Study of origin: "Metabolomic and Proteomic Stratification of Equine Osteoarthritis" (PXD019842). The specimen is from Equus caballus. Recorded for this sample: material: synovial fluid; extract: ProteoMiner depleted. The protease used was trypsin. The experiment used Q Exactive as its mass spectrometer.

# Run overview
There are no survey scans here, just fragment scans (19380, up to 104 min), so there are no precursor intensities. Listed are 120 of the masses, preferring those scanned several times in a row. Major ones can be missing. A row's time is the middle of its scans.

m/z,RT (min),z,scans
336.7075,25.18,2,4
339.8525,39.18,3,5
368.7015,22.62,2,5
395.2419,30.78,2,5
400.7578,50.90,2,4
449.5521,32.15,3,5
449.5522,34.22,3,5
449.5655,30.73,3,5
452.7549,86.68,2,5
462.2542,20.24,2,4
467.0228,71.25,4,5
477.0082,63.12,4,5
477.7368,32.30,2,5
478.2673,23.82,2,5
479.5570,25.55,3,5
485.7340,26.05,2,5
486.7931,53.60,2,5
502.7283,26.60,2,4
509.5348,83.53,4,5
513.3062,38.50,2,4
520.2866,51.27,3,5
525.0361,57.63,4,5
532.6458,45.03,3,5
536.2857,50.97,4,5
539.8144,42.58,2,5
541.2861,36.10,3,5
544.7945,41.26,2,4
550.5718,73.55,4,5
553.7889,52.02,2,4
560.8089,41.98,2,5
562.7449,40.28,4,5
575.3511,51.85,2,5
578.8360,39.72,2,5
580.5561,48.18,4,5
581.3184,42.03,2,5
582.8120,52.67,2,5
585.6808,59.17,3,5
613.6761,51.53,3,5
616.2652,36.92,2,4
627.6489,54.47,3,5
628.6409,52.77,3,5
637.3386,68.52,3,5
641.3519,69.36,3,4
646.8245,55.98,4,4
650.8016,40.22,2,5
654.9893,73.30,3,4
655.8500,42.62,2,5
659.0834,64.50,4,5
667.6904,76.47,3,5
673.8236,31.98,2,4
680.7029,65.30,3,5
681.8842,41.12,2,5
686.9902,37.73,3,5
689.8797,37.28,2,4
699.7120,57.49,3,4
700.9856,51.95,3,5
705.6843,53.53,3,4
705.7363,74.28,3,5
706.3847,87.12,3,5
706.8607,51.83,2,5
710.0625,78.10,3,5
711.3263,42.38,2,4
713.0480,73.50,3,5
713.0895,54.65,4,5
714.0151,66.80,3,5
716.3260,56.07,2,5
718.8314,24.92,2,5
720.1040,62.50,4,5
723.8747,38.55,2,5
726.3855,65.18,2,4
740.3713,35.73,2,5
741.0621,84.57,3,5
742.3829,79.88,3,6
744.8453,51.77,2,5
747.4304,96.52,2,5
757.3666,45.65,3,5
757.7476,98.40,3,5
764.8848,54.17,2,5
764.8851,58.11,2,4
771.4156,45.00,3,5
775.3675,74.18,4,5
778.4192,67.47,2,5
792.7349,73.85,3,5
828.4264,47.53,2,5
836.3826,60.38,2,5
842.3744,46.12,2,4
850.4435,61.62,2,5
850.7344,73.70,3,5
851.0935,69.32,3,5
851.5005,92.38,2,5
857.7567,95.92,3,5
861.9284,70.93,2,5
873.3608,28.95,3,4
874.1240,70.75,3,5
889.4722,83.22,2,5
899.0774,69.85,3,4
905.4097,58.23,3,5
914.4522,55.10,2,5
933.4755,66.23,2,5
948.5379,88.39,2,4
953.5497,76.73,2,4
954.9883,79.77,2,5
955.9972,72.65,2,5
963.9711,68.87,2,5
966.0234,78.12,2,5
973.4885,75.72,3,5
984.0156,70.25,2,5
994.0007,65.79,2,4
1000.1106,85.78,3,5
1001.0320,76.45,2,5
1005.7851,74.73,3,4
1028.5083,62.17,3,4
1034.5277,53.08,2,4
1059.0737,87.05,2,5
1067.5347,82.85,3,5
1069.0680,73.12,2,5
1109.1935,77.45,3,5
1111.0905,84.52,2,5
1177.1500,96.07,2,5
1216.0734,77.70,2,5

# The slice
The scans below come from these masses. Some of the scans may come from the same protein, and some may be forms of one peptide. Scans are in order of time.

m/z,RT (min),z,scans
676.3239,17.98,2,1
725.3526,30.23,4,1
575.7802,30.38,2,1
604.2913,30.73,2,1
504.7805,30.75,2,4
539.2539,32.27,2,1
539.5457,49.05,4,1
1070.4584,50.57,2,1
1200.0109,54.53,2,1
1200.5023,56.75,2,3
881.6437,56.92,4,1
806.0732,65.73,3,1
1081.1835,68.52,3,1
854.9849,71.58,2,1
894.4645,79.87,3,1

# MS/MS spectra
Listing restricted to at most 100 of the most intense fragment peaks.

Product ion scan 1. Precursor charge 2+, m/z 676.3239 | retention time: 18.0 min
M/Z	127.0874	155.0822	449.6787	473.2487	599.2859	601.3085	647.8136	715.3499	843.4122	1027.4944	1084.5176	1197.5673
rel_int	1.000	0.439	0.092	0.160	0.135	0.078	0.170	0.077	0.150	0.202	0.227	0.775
Possible sequences:
* GPP[Oxidation]GPSGANGAP[Oxidation]GQR | more likely than not, 75%
Protein: Collagen type III alpha 1 chain (COL3A1, A0A9L0T3T3), if the peptide is right
Interpreted peaks: 127.0874 a2 | 155.0822 b2 | 473.2487 y4 | 599.2859 y13(2+) | 601.3085 y6 | 647.8136 y14(2+) | 715.3499 y7 | 843.4122 y9 | 1027.4944 y11 | 1084.5176 y12 | 1197.5673 y13

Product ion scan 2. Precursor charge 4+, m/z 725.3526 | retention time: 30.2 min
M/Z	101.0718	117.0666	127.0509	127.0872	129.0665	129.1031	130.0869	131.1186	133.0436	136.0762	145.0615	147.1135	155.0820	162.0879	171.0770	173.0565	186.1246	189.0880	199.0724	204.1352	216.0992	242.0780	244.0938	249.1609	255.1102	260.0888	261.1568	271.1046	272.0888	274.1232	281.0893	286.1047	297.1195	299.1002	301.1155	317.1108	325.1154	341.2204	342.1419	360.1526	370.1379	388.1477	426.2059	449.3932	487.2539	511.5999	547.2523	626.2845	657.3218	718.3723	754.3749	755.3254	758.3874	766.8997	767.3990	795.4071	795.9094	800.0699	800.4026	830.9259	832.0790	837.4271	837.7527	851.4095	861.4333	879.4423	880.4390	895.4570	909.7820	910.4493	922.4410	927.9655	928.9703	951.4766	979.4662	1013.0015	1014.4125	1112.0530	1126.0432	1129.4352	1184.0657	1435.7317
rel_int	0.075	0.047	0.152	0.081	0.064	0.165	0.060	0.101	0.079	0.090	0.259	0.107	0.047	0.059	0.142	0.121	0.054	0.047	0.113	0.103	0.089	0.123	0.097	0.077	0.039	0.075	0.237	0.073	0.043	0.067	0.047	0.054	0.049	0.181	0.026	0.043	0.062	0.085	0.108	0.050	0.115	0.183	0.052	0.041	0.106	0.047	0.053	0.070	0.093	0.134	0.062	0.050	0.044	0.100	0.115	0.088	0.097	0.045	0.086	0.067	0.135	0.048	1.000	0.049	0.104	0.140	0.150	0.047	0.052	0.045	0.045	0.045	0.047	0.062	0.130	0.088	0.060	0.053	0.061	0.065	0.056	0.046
Possible sequences:
* GDSGAP[Oxidation]GERGPP[Oxidation]GAAGPP[Oxidation]GLRGGAGPP[Oxidation]GPEGGK | more likely than not, 65%
Protein: Collagen type III alpha 1 chain (COL3A1, A0A9L0T3T3), if the peptide is right
Interpreted peaks: 101.0718 internal-GA-CO | 127.0872 internal-GP-CO | 129.0665 internal-GA | 129.1031 y1-H2O | 130.0869 y1-NH3 | 145.0615 a2 | 147.1135 y1 | 155.0820 internal-GP | 171.0770 internal-P[Oxidation]G | 173.0565 b2 | 186.1246 y2-H2O | 204.1352 y2 | 216.0992 internal-SGA | 242.0780 b3-H2O | 244.0938 internal-EGG | 260.0888 b3 | 261.1568 y3 | 299.1002 b4-H2O | 317.1108 b4 | 360.1526 a5 | 370.1379 b5-H2O | 388.1477 b5 | 487.2539 y5 | 511.5999 y17(3+) | 657.3218 y7 | 718.3723 y16(2+) | 754.3749 y8 | 758.3874 y17-NH3(2+) | 766.8997 y17(2+) | 767.3990 y17(2+) M+1 | 795.4071 y18(2+) | 795.9094 y18(2+) M+1 | 800.0699 y27(3+) | 800.4026 y27(3+) M+1 | 830.9259 y19(2+) | 837.7527 y28(3+) | 861.4333 y29(3+) | 880.4390 y30(3+) | 951.4766 y22(2+) | 1435.7317 y16

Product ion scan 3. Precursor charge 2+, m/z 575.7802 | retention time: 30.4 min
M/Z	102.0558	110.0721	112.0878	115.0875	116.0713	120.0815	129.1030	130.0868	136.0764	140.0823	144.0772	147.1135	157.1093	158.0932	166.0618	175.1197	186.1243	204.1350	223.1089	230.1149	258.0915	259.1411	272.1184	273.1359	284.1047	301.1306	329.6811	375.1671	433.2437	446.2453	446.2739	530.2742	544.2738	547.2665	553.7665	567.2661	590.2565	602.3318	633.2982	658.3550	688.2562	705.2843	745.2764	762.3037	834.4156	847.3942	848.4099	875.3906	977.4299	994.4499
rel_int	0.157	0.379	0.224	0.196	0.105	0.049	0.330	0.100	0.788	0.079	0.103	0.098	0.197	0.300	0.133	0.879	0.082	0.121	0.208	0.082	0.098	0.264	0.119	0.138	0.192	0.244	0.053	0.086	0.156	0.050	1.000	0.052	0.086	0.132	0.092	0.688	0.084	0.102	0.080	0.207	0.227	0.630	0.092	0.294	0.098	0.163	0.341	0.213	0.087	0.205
Possible sequences:
* RC[Carbamidomethyl]C[Carbamidomethyl]LDGLTR | almost certain, 99%
Protein: C4a anaphylatoxin (LOC100059239, A0A9L0R7H5)
Interpreted peaks: 112.0878 imm. R-NH3 | 157.1093 y1-H2O | 158.0932 y1-NH3 | 175.1197 y1 | 259.1411 y2-NH3 | 446.2739 y4 | 544.2738 y5-NH3 | 567.2661 precursor-NH3(2+) | 590.2565 b4 | 688.2562 b5-NH3 | 705.2843 b5 | 745.2764 b6-NH3 | 762.3037 b6 | 834.4156 y7 | 847.3942 a7 | 875.3906 b7 | 977.4299 y8-NH3 | 994.4499 y8

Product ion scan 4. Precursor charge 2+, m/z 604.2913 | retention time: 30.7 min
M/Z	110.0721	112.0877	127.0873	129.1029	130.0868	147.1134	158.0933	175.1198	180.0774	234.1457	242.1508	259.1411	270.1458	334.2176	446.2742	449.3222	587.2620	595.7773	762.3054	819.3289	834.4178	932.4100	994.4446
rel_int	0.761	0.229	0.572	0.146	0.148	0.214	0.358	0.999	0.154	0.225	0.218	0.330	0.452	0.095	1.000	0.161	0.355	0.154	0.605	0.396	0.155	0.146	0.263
Relative to scan 3, the neutral mass is about 57.02 Da heavier. Recurring here: that scan's y1, y4, y7 and y8. Moved by the same mass: that scan's b5 to 762.3054, b6 to 819.3289, b7 to 932.4100.
Possible sequences:
* [Carbamidomethyl]-RC[Carbamidomethyl]C[Carbamidomethyl]LDGLTR | highly likely, 85%
Protein: C4a anaphylatoxin (LOC100059239, A0A9L0R7H5)
Interpreted peaks: 112.0877 imm. R-NH3 | 158.0933 y1-NH3 | 175.1198 y1 | 259.1411 y2-NH3 | 446.2742 y4 | 595.7773 precursor-NH3(2+) | 762.3054 b5 | 819.3289 b6 | 834.4178 y7 | 932.4100 b7 | 994.4446 y8

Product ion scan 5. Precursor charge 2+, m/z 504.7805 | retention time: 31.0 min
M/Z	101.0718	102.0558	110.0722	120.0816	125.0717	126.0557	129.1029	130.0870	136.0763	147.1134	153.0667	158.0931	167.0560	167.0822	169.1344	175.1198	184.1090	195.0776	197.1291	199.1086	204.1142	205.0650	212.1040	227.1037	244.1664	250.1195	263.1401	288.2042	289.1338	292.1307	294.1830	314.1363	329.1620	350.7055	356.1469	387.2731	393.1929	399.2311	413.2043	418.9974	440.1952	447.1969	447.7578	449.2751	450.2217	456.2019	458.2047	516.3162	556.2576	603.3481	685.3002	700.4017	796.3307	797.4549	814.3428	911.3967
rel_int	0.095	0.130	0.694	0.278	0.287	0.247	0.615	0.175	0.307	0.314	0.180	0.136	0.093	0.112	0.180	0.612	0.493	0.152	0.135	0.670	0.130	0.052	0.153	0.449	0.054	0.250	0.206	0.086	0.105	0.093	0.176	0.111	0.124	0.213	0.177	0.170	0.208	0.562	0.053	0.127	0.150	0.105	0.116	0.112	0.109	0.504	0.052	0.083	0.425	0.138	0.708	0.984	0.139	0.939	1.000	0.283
Possible sequences:
* NPPPSEVLR | almost certain, 99%
Protein: Paraoxonase (PON1, A0A9L0T0M3)
Interpreted peaks: 102.0558 imm. E | 158.0931 y1-NH3 | 175.1198 y1 | 184.1090 a2 | 195.0776 b2-NH3 | 212.1040 b2 | 288.2042 y2 | 292.1307 b3-NH3 | 314.1363 internal-PSE | 350.7055 y6(2+) | 387.2731 y3 | 399.2311 y7(2+) | 413.2043 internal-PSEV | 447.7578 y8(2+) | 516.3162 y4 | 603.3481 y5 | 700.4017 y6 | 797.4549 y7

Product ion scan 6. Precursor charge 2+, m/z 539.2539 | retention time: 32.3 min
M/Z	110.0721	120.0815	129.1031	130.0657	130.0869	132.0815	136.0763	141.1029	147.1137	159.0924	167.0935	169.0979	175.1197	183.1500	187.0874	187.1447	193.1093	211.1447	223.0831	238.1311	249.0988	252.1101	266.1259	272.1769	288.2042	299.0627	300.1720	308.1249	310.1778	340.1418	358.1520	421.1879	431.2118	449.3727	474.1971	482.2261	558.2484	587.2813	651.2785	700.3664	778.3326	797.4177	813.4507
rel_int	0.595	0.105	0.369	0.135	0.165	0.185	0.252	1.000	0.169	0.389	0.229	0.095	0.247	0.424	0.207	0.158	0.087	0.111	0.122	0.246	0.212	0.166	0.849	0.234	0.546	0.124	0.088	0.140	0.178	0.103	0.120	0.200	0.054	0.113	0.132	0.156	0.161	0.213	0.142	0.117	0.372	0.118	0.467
Possible sequences:
* LWGYHNC[Carbamidomethyl]K | highly likely, 90%
Protein: CD5 molecule like (CD5L, A0A9L0TP99)
Interpreted peaks: 110.0721 imm. H | 129.1031 y1-H2O | 130.0869 y1-NH3 | 136.0763 imm. Y | 147.1137 y1 | 159.0924 imm. W | 272.1769 a2 | 300.1720 b2 | 358.1520 internal-GYH | 421.1879 y3 | 474.1971 y7-NH3(2+) | 558.2484 y4 | 778.3326 y6

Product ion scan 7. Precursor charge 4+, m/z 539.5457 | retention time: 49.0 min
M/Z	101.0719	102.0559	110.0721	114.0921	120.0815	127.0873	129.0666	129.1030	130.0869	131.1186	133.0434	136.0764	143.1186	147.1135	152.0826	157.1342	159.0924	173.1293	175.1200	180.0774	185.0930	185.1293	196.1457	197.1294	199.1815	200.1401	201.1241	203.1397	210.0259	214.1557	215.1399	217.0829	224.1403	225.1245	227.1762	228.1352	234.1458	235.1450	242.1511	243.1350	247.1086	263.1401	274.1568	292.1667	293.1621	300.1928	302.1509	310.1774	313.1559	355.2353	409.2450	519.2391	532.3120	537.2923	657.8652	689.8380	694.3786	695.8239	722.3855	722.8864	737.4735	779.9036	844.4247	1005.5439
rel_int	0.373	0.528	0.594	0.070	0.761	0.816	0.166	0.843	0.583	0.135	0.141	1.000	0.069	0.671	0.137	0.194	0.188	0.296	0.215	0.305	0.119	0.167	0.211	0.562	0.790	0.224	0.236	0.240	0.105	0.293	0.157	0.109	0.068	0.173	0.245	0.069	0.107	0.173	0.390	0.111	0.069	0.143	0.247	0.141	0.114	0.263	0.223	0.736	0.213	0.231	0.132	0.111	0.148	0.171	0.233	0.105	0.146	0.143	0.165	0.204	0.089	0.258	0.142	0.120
Possible sequences:
* ILQIEN[Deamidated]EGAIHREEIVYK | about even, 40%
Protein: C4a anaphylatoxin (LOC100059239, A0A9L0R7H5), if the peptide is right
Interpreted peaks: 101.0719 imm. Q | 102.0559 imm. E | 110.0721 imm. H | 129.1030 y1-H2O | 130.0869 y1-NH3 | 136.0764 imm. Y | 147.1135 y1 | 199.1815 a2 | 227.1762 b2 | 242.1511 internal-GAI | 292.1667 y2-H2O | 310.1774 y2 | 355.2353 b3 | 409.2450 y3 | 537.2923 y8(2+) | 657.8652 y11(2+) | 694.3786 b6-H2O | 722.3855 y12(2+) | 722.8864 y12(2+) M+1 | 779.9036 y13(2+) | 844.4247 y14(2+)

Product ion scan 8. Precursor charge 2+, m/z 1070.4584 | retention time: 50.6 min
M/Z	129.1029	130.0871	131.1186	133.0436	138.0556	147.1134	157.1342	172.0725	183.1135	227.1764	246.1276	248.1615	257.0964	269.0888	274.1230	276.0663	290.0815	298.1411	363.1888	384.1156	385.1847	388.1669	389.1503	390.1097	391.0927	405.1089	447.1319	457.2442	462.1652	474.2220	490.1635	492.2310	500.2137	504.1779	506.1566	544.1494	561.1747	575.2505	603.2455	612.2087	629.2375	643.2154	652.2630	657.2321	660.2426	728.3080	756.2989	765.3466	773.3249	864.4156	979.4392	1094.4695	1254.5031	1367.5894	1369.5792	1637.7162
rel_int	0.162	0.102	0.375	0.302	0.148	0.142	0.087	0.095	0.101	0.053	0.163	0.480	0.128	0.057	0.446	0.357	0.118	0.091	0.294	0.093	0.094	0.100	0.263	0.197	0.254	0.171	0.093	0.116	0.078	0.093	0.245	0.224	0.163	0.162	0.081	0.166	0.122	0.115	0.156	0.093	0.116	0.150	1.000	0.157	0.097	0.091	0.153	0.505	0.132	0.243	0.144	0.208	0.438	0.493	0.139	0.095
Possible sequences:
* IC[Carbamidomethyl]DNGNVLC[Carbamidomethyl]DDVIC[Carbamidomethyl]EDTK | almost certain, 99%
Protein: Collagen type I alpha 1 chain (COL1A1, A0A9L0RB71)
Interpreted peaks: 129.1029 y1-H2O | 130.0871 y1-NH3 | 133.0436 imm. C(cam) | 147.1134 y1 | 172.0725 internal-NG | 246.1276 a2 | 248.1615 y2 | 274.1230 b2 | 276.0663 internal-C[Carbamidomethyl]D | 290.0815 internal-C[Carbamidomethyl]E | 363.1888 y3 | 385.1847 internal-NGNV | 389.1503 b3 | 390.1097 internal-C[Carbamidomethyl]DN | 391.0927 internal-C[Carbamidomethyl]DD | 405.1089 internal-C[Carbamidomethyl]ED | 447.1319 internal-C[Carbamidomethyl]DNG | 474.2220 y4-H2O | 490.1635 internal-C[Carbamidomethyl]DDV | 492.2310 y4 | 504.1779 internal-LC[Carbamidomethyl]DD | 506.1566 internal-C[Carbamidomethyl]EDT | 652.2630 y5 | 657.2321 b6-NH3 | 756.2989 b7-NH3 | 765.3466 y6 | 773.3249 b7 | 864.4156 y7 | 979.4392 y8 | 1094.4695 y9 | 1254.5031 y10 | 1367.5894 y11 | 1637.7162 y14

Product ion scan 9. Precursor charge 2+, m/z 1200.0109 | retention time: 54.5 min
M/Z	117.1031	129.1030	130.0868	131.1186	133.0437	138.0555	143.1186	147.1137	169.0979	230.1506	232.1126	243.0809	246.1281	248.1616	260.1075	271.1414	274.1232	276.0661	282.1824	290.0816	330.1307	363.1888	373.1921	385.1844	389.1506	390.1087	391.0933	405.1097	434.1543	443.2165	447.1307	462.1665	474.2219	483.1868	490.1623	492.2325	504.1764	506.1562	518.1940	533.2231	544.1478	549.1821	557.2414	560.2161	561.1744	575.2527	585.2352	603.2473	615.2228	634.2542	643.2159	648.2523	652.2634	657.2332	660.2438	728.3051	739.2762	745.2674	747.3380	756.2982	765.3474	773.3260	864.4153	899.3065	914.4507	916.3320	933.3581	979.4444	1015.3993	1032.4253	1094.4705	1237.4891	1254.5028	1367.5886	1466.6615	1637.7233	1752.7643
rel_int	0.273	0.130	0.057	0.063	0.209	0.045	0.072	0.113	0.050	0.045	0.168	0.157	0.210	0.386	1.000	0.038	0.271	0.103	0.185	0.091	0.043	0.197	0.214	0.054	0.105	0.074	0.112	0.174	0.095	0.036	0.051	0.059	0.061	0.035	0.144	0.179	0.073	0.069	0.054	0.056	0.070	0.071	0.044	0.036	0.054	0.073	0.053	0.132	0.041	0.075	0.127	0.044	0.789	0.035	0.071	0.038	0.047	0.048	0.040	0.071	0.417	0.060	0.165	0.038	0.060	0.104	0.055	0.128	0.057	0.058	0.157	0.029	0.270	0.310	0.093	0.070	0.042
Against scan 8, the neutral mass is about 259.11 Da heavier. Recurring here: scan 8's y5, y6, y7, y8, y9, y10, y11 and y14. Moved by the same mass: scan 8's b2 to 533.2231 (b4 here), b3 to 648.2523 (b5 here), b7 to 1032.4253 (b9 here).
Possible sequences:
* VC[Carbamidomethyl]IC[Carbamidomethyl]DNGNVLC[Carbamidomethyl]DDVIC[Carbamidomethyl]EDTK | almost certain, 99%
Protein: Collagen type I alpha 1 chain (COL1A1, A0A9L0RB71)
Interpreted peaks: 129.1030 y1-H2O | 130.0868 y1-NH3 | 133.0437 imm. C(cam) | 147.1137 y1 | 230.1506 y2-H2O | 232.1126 a2 | 246.1281 internal-C[Carbamidomethyl]I-CO | 248.1616 y2 | 260.1075 b2 | 271.1414 internal-GNV | 274.1232 internal-C[Carbamidomethyl]I | 276.0661 internal-C[Carbamidomethyl]D | 290.0816 internal-C[Carbamidomethyl]E | 330.1307 internal-DDV | 363.1888 y3 | 373.1921 b3 | 385.1844 internal-NGNV | 389.1506 internal-IC[Carbamidomethyl]D | 390.1087 internal-C[Carbamidomethyl]DN | 391.0933 internal-C[Carbamidomethyl]DD | 405.1097 internal-C[Carbamidomethyl]ED | 434.1543 internal-C[Carbamidomethyl]IC[Carbamidomethyl] | 443.2165 internal-DDVI | 447.1307 internal-C[Carbamidomethyl]DNG | 474.2219 y4-H2O | 490.1623 internal-C[Carbamidomethyl]DDV | 492.2325 y4 | 504.1764 internal-LC[Carbamidomethyl]DD | 506.1562 internal-C[Carbamidomethyl]EDT | 518.1940 internal-IC[Carbamidomethyl]ED | 533.2231 b4 | 549.1821 internal-C[Carbamidomethyl]IC[Carbamidomethyl]D | 634.2542 y5-H2O | 648.2523 b5 | 652.2634 y5 | 745.2674 b6-NH3 | 747.3380 y6-H2O | 765.3474 y6 | 864.4153 y7 | 916.3320 b8-NH3 | 933.3581 b8 | 979.4444 y8 | 1015.3993 b9-NH3 | 1032.4253 b9 | 1094.4705 y9 | 1254.5028 y10 | 1367.5886 y11 | 1466.6615 y12 | 1637.7233 y14

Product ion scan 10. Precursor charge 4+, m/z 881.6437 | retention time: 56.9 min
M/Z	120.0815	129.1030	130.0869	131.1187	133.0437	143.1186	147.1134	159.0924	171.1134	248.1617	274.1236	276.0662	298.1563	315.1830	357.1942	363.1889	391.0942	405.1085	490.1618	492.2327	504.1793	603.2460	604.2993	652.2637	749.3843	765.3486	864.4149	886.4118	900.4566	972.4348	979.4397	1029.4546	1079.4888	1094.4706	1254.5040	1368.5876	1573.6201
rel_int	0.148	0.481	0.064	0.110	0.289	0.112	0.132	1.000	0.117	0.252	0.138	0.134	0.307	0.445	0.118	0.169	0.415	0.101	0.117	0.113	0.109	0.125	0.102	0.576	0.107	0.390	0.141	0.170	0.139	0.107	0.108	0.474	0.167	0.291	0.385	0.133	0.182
Relative to scan 9, this peptide measures about 1124.54 Da heavier. The peaks in common include scan 9's y3, y4, y5, y6, y7, y8, y9 and y10.
Possible sequences:
* AVWKPEPC[Carbamidomethyl]RVC[Carbamidomethyl]IC[Carbamidomethyl]DN[Deamidated]GNVLC[Carbamidomethyl]DDVIC[Carbamidomethyl]EDTK | highly likely, 85%
* AVWKPEPC[Carbamidomethyl]RVC[Carbamidomethyl]IC[Carbamidomethyl]DNGN[Deamidated]VLC[Carbamidomethyl]DDVIC[Carbamidomethyl]EDTK | less likely, 5%
Protein: Collagen type I alpha 1 chain (COL1A1, A0A9L0RB71)
Interpreted peaks for the leading candidate: 129.1030 y1-H2O | 130.0869 y1-NH3 | 133.0437 imm. C(cam) | 143.1186 a2 | 147.1134 y1 | 159.0924 imm. W | 171.1134 b2 | 248.1617 y2 | 274.1236 internal-C[Carbamidomethyl]I | 276.0662 internal-C[Carbamidomethyl]D | 315.1830 internal-WK | 357.1942 b3 | 363.1889 y3 | 391.0942 internal-C[Carbamidomethyl]DN[Deamidated] | 405.1085 internal-C[Carbamidomethyl]ED | 490.1618 internal-C[Carbamidomethyl]DDV | 492.2327 y4 | 504.1793 internal-IC[Carbamidomethyl]DN[Deamidated] | 652.2637 y5 | 765.3486 y6 | 864.4149 y7 | 886.4118 b14(2+) | 972.4348 b16(2+) | 979.4397 y8 | 1029.4546 b17(2+) | 1094.4706 y9 | 1254.5040 y10

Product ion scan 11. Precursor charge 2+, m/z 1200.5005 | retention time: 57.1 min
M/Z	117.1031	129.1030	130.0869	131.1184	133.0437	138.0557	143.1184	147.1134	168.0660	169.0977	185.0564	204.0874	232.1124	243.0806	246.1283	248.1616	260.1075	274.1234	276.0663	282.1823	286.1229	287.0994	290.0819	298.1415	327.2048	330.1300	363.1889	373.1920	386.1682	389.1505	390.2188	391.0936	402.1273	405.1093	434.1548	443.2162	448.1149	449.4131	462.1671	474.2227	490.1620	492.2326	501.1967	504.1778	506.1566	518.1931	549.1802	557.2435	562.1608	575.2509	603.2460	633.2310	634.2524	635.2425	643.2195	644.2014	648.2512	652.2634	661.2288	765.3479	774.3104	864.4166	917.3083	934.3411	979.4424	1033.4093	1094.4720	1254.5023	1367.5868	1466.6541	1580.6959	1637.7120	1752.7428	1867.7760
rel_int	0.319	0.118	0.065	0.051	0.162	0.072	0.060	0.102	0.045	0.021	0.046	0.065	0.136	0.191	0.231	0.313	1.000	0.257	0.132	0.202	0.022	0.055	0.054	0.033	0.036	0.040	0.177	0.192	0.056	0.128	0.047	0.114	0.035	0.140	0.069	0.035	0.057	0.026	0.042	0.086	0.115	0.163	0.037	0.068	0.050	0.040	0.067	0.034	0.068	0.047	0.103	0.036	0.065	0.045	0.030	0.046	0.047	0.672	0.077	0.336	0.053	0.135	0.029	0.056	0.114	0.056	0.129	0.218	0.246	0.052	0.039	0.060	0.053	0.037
Relative to scan 9, this peptide measures about 0.98 Da heavier. Shared peaks include scan 9's y6, y7, y8, y9, y10, y11, y12 and y14. Moved by the same mass: scan 9's b8 to 934.3411, b9 to 1033.4093.
Possible sequences:
* VC[Carbamidomethyl]IC[Carbamidomethyl]DN[Deamidated]GNVLC[Carbamidomethyl]DDVIC[Carbamidomethyl]EDTK | almost certain, 99%
Protein: Collagen type I alpha 1 chain (COL1A1, A0A9L0RB71)
Interpreted peaks: 129.1030 y1-H2O | 130.0869 y1-NH3 | 133.0437 imm. C(cam) | 147.1134 y1 | 232.1124 a2 | 246.1283 internal-C[Carbamidomethyl]I-CO | 248.1616 y2 | 260.1075 b2 | 274.1234 internal-C[Carbamidomethyl]I | 276.0663 internal-C[Carbamidomethyl]D | 287.0994 internal-N[Deamidated]GN | 290.0819 internal-C[Carbamidomethyl]E | 327.2048 internal-NVL | 330.1300 internal-DDV | 363.1889 y3 | 373.1920 b3 | 386.1682 internal-N[Deamidated]GNV | 389.1505 internal-IC[Carbamidomethyl]D | 391.0936 internal-C[Carbamidomethyl]DN[Deamidated] | 402.1273 internal-DN[Deamidated]GN | 405.1093 internal-C[Carbamidomethyl]ED | 434.1548 internal-C[Carbamidomethyl]IC[Carbamidomethyl] | 443.2162 internal-DDVI | 448.1149 internal-C[Carbamidomethyl]DN[Deamidated]G | 474.2227 y4-H2O | 490.1620 internal-C[Carbamidomethyl]DDV | 492.2326 y4 | 504.1778 internal-IC[Carbamidomethyl]DN[Deamidated] | 506.1566 internal-C[Carbamidomethyl]EDT | 518.1931 internal-IC[Carbamidomethyl]ED | 549.1802 internal-C[Carbamidomethyl]IC[Carbamidomethyl]D | 634.2524 y5-H2O | 635.2425 y5-NH3 | 648.2512 b5 | 652.2634 y5 | 765.3479 y6 | 864.4166 y7 | 917.3083 b8-NH3 | 934.3411 b8 | 979.4424 y8 | 1033.4093 b9 | 1094.4720 y9 | 1254.5023 y10 | 1367.5868 y11 | 1466.6541 y12 | 1580.6959 y13 | 1637.7120 y14 | 1752.7428 y15 | 1867.7760 y16

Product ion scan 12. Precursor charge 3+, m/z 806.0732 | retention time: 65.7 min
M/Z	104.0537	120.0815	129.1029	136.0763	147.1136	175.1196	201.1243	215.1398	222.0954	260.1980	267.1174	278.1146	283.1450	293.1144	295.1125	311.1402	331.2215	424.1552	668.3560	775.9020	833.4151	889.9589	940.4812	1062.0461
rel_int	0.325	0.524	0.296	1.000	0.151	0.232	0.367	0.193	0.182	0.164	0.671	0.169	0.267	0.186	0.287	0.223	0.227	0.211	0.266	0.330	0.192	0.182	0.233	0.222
Possible sequences:
* MYELTLDSQPSLLSTFSGDRR | highly likely, 90%
Protein: Phosphatidylinositol-glycan-specific phospholipase D (GPLD1, A0A9L0RLW0)
Interpreted peaks: 104.0537 imm. M | 120.0815 imm. F | 136.0763 imm. Y | 175.1196 y1 | 201.1243 internal-SL | 215.1398 internal-LT | 267.1174 a2 | 293.1144 internal-YE | 295.1125 b2 | 331.2215 y2 | 424.1552 b3 | 668.3560 y12(2+) | 775.9020 y14(2+) | 833.4151 y15(2+) | 889.9589 y16(2+) | 940.4812 y17(2+)

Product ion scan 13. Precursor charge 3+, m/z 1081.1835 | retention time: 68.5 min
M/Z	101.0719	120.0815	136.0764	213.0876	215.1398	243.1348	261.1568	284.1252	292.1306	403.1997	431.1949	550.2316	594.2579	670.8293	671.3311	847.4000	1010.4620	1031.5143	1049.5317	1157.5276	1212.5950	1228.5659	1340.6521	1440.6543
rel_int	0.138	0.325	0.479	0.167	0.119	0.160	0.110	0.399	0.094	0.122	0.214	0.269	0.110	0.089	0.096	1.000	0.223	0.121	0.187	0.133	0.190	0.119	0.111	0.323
Possible sequences:
* ELLLEHQDAYQAGSVFPDAFYPSIC[Carbamidomethyl]EGGK | highly likely, 90%
Protein: Phosphatidylinositol-glycan-specific phospholipase D (GPLD1, A0A9L0RLW0)
Interpreted peaks: 101.0719 imm. Q | 120.0815 imm. F | 136.0764 imm. Y | 213.0876 internal-PD | 215.1398 a2 | 243.1348 b2 | 261.1568 y3 | 284.1252 internal-PDA | 292.1306 internal-YQ | 431.1949 internal-FPDA | 550.2316 y5 | 594.2579 internal-PDAFY | 670.8293 b11(2+) | 671.3311 b11(2+) M+1 | 847.4000 y8 | 1010.4620 y9 | 1031.5143 b9-H2O | 1049.5317 b9 | 1157.5276 y10 | 1212.5950 b10 | 1228.5659 y11 | 1340.6521 b11 | 1440.6543 y13

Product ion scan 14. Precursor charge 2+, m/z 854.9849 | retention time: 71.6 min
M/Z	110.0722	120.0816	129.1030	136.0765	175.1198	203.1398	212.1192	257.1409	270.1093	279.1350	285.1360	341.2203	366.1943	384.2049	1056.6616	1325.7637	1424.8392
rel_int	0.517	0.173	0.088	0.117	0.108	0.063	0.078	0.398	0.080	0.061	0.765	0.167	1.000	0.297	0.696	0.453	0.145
Possible sequences:
* HFVPGDPFLLQALVR | highly likely, 90%
Protein: C4a anaphylatoxin (LOC100059239, A0A9L0R7H5)
Interpreted peaks: 110.0722 imm. H | 120.0816 imm. F | 175.1198 y1 | 257.1409 a2 | 270.1093 internal-PGD | 285.1360 b2 | 366.1943 b3-H2O | 384.2049 b3 | 1056.6616 y9 | 1325.7637 y12 | 1424.8392 y13

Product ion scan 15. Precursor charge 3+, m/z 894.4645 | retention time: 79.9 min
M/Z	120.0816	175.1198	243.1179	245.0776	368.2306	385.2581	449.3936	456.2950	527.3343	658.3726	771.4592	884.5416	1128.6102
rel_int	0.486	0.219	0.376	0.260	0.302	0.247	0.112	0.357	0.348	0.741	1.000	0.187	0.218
Possible sequences:
* FGGVLHLSDLDNDGLDEIIMAAPLR | highly likely, 90%
Protein: Phosphatidylinositol-glycan-specific phospholipase D (GPLD1, A0A9L0RLW0)
Interpreted peaks: 120.0816 imm. F | 175.1198 y1 | 245.0776 internal-DE | 368.2306 y3-NH3 | 385.2581 y3 | 456.2950 y4 | 527.3343 y5 | 658.3726 y6 | 771.4592 y7 | 884.5416 y8 | 1128.6102 y10

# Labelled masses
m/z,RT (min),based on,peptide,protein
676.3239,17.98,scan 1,GPP[Oxidation]GPSGANGAP[Oxidation]GQR (uncertain),"COL3A1, if the peptide is right"
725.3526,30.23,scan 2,GDSGAP[Oxidation]GERGPP[Oxidation]GAAGPP[Oxidation]GLRGGAGPP[Oxidation]GPEGGK (uncertain),"COL3A1, if the peptide is right"
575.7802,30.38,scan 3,RC[Carbamidomethyl]C[Carbamidomethyl]LDGLTR,C4a anaphylatoxin (A0A9L0R7H5)
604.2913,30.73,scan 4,[Carbamidomethyl]-RC[Carbamidomethyl]C[Carbamidomethyl]LDGLTR,C4a anaphylatoxin (A0A9L0R7H5)
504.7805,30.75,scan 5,NPPPSEVLR,PON1
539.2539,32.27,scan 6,LWGYHNC[Carbamidomethyl]K,CD5L
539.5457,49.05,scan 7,ILQIEN[Deamidated]EGAIHREEIVYK (only a guess),"C4a anaphylatoxin (A0A9L0R7H5), if the peptide is right"
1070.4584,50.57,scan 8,IC[Carbamidomethyl]DNGNVLC[Carbamidomethyl]DDVIC[Carbamidomethyl]EDTK,COL1A1
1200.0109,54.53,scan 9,VC[Carbamidomethyl]IC[Carbamidomethyl]DNGNVLC[Carbamidomethyl]DDVIC[Carbamidomethyl]EDTK,COL1A1
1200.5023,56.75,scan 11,VC[Carbamidomethyl]IC[Carbamidomethyl]DN[Deamidated]GNVLC[Carbamidomethyl]DDVIC[Carbamidomethyl]EDTK,COL1A1
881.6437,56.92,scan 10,AVWKPEPC[Carbamidomethyl]RVC[Carbamidomethyl]IC[Carbamidomethyl]DN[Deamidated]GNVLC[Carbamidomethyl]DDVIC[Carbamidomethyl]EDTK (site uncertain),COL1A1
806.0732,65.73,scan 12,MYELTLDSQPSLLSTFSGDRR,GPLD1
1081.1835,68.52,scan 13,ELLLEHQDAYQAGSVFPDAFYPSIC[Carbamidomethyl]EGGK,GPLD1
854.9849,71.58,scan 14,HFVPGDPFLLQALVR,C4a anaphylatoxin (A0A9L0R7H5)
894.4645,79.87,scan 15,FGGVLHLSDLDNDGLDEIIMAAPLR,GPLD1

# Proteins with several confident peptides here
- Scans 3, 4 and 14: 2 peptides of C4a anaphylatoxin (LOC100059239, A0A9L0R7H5). These scans cover residues 377-391 and 701-709 of its 1744 residues. Scan 7 may belong here too.
- Scans 8, 9, 10 and 11: 3 peptides of Collagen type I alpha 1 chain (COL1A1, A0A9L0RB71). These scans cover residues 43-71 of its 1455 residues.
- Scans 12, 13 and 15: 3 peptides of Phosphatidylinositol-glycan-specific phospholipase D (GPLD1, A0A9L0RLW0). These scans cover residues 58-86, 702-722 and 726-750 of its 848 residues.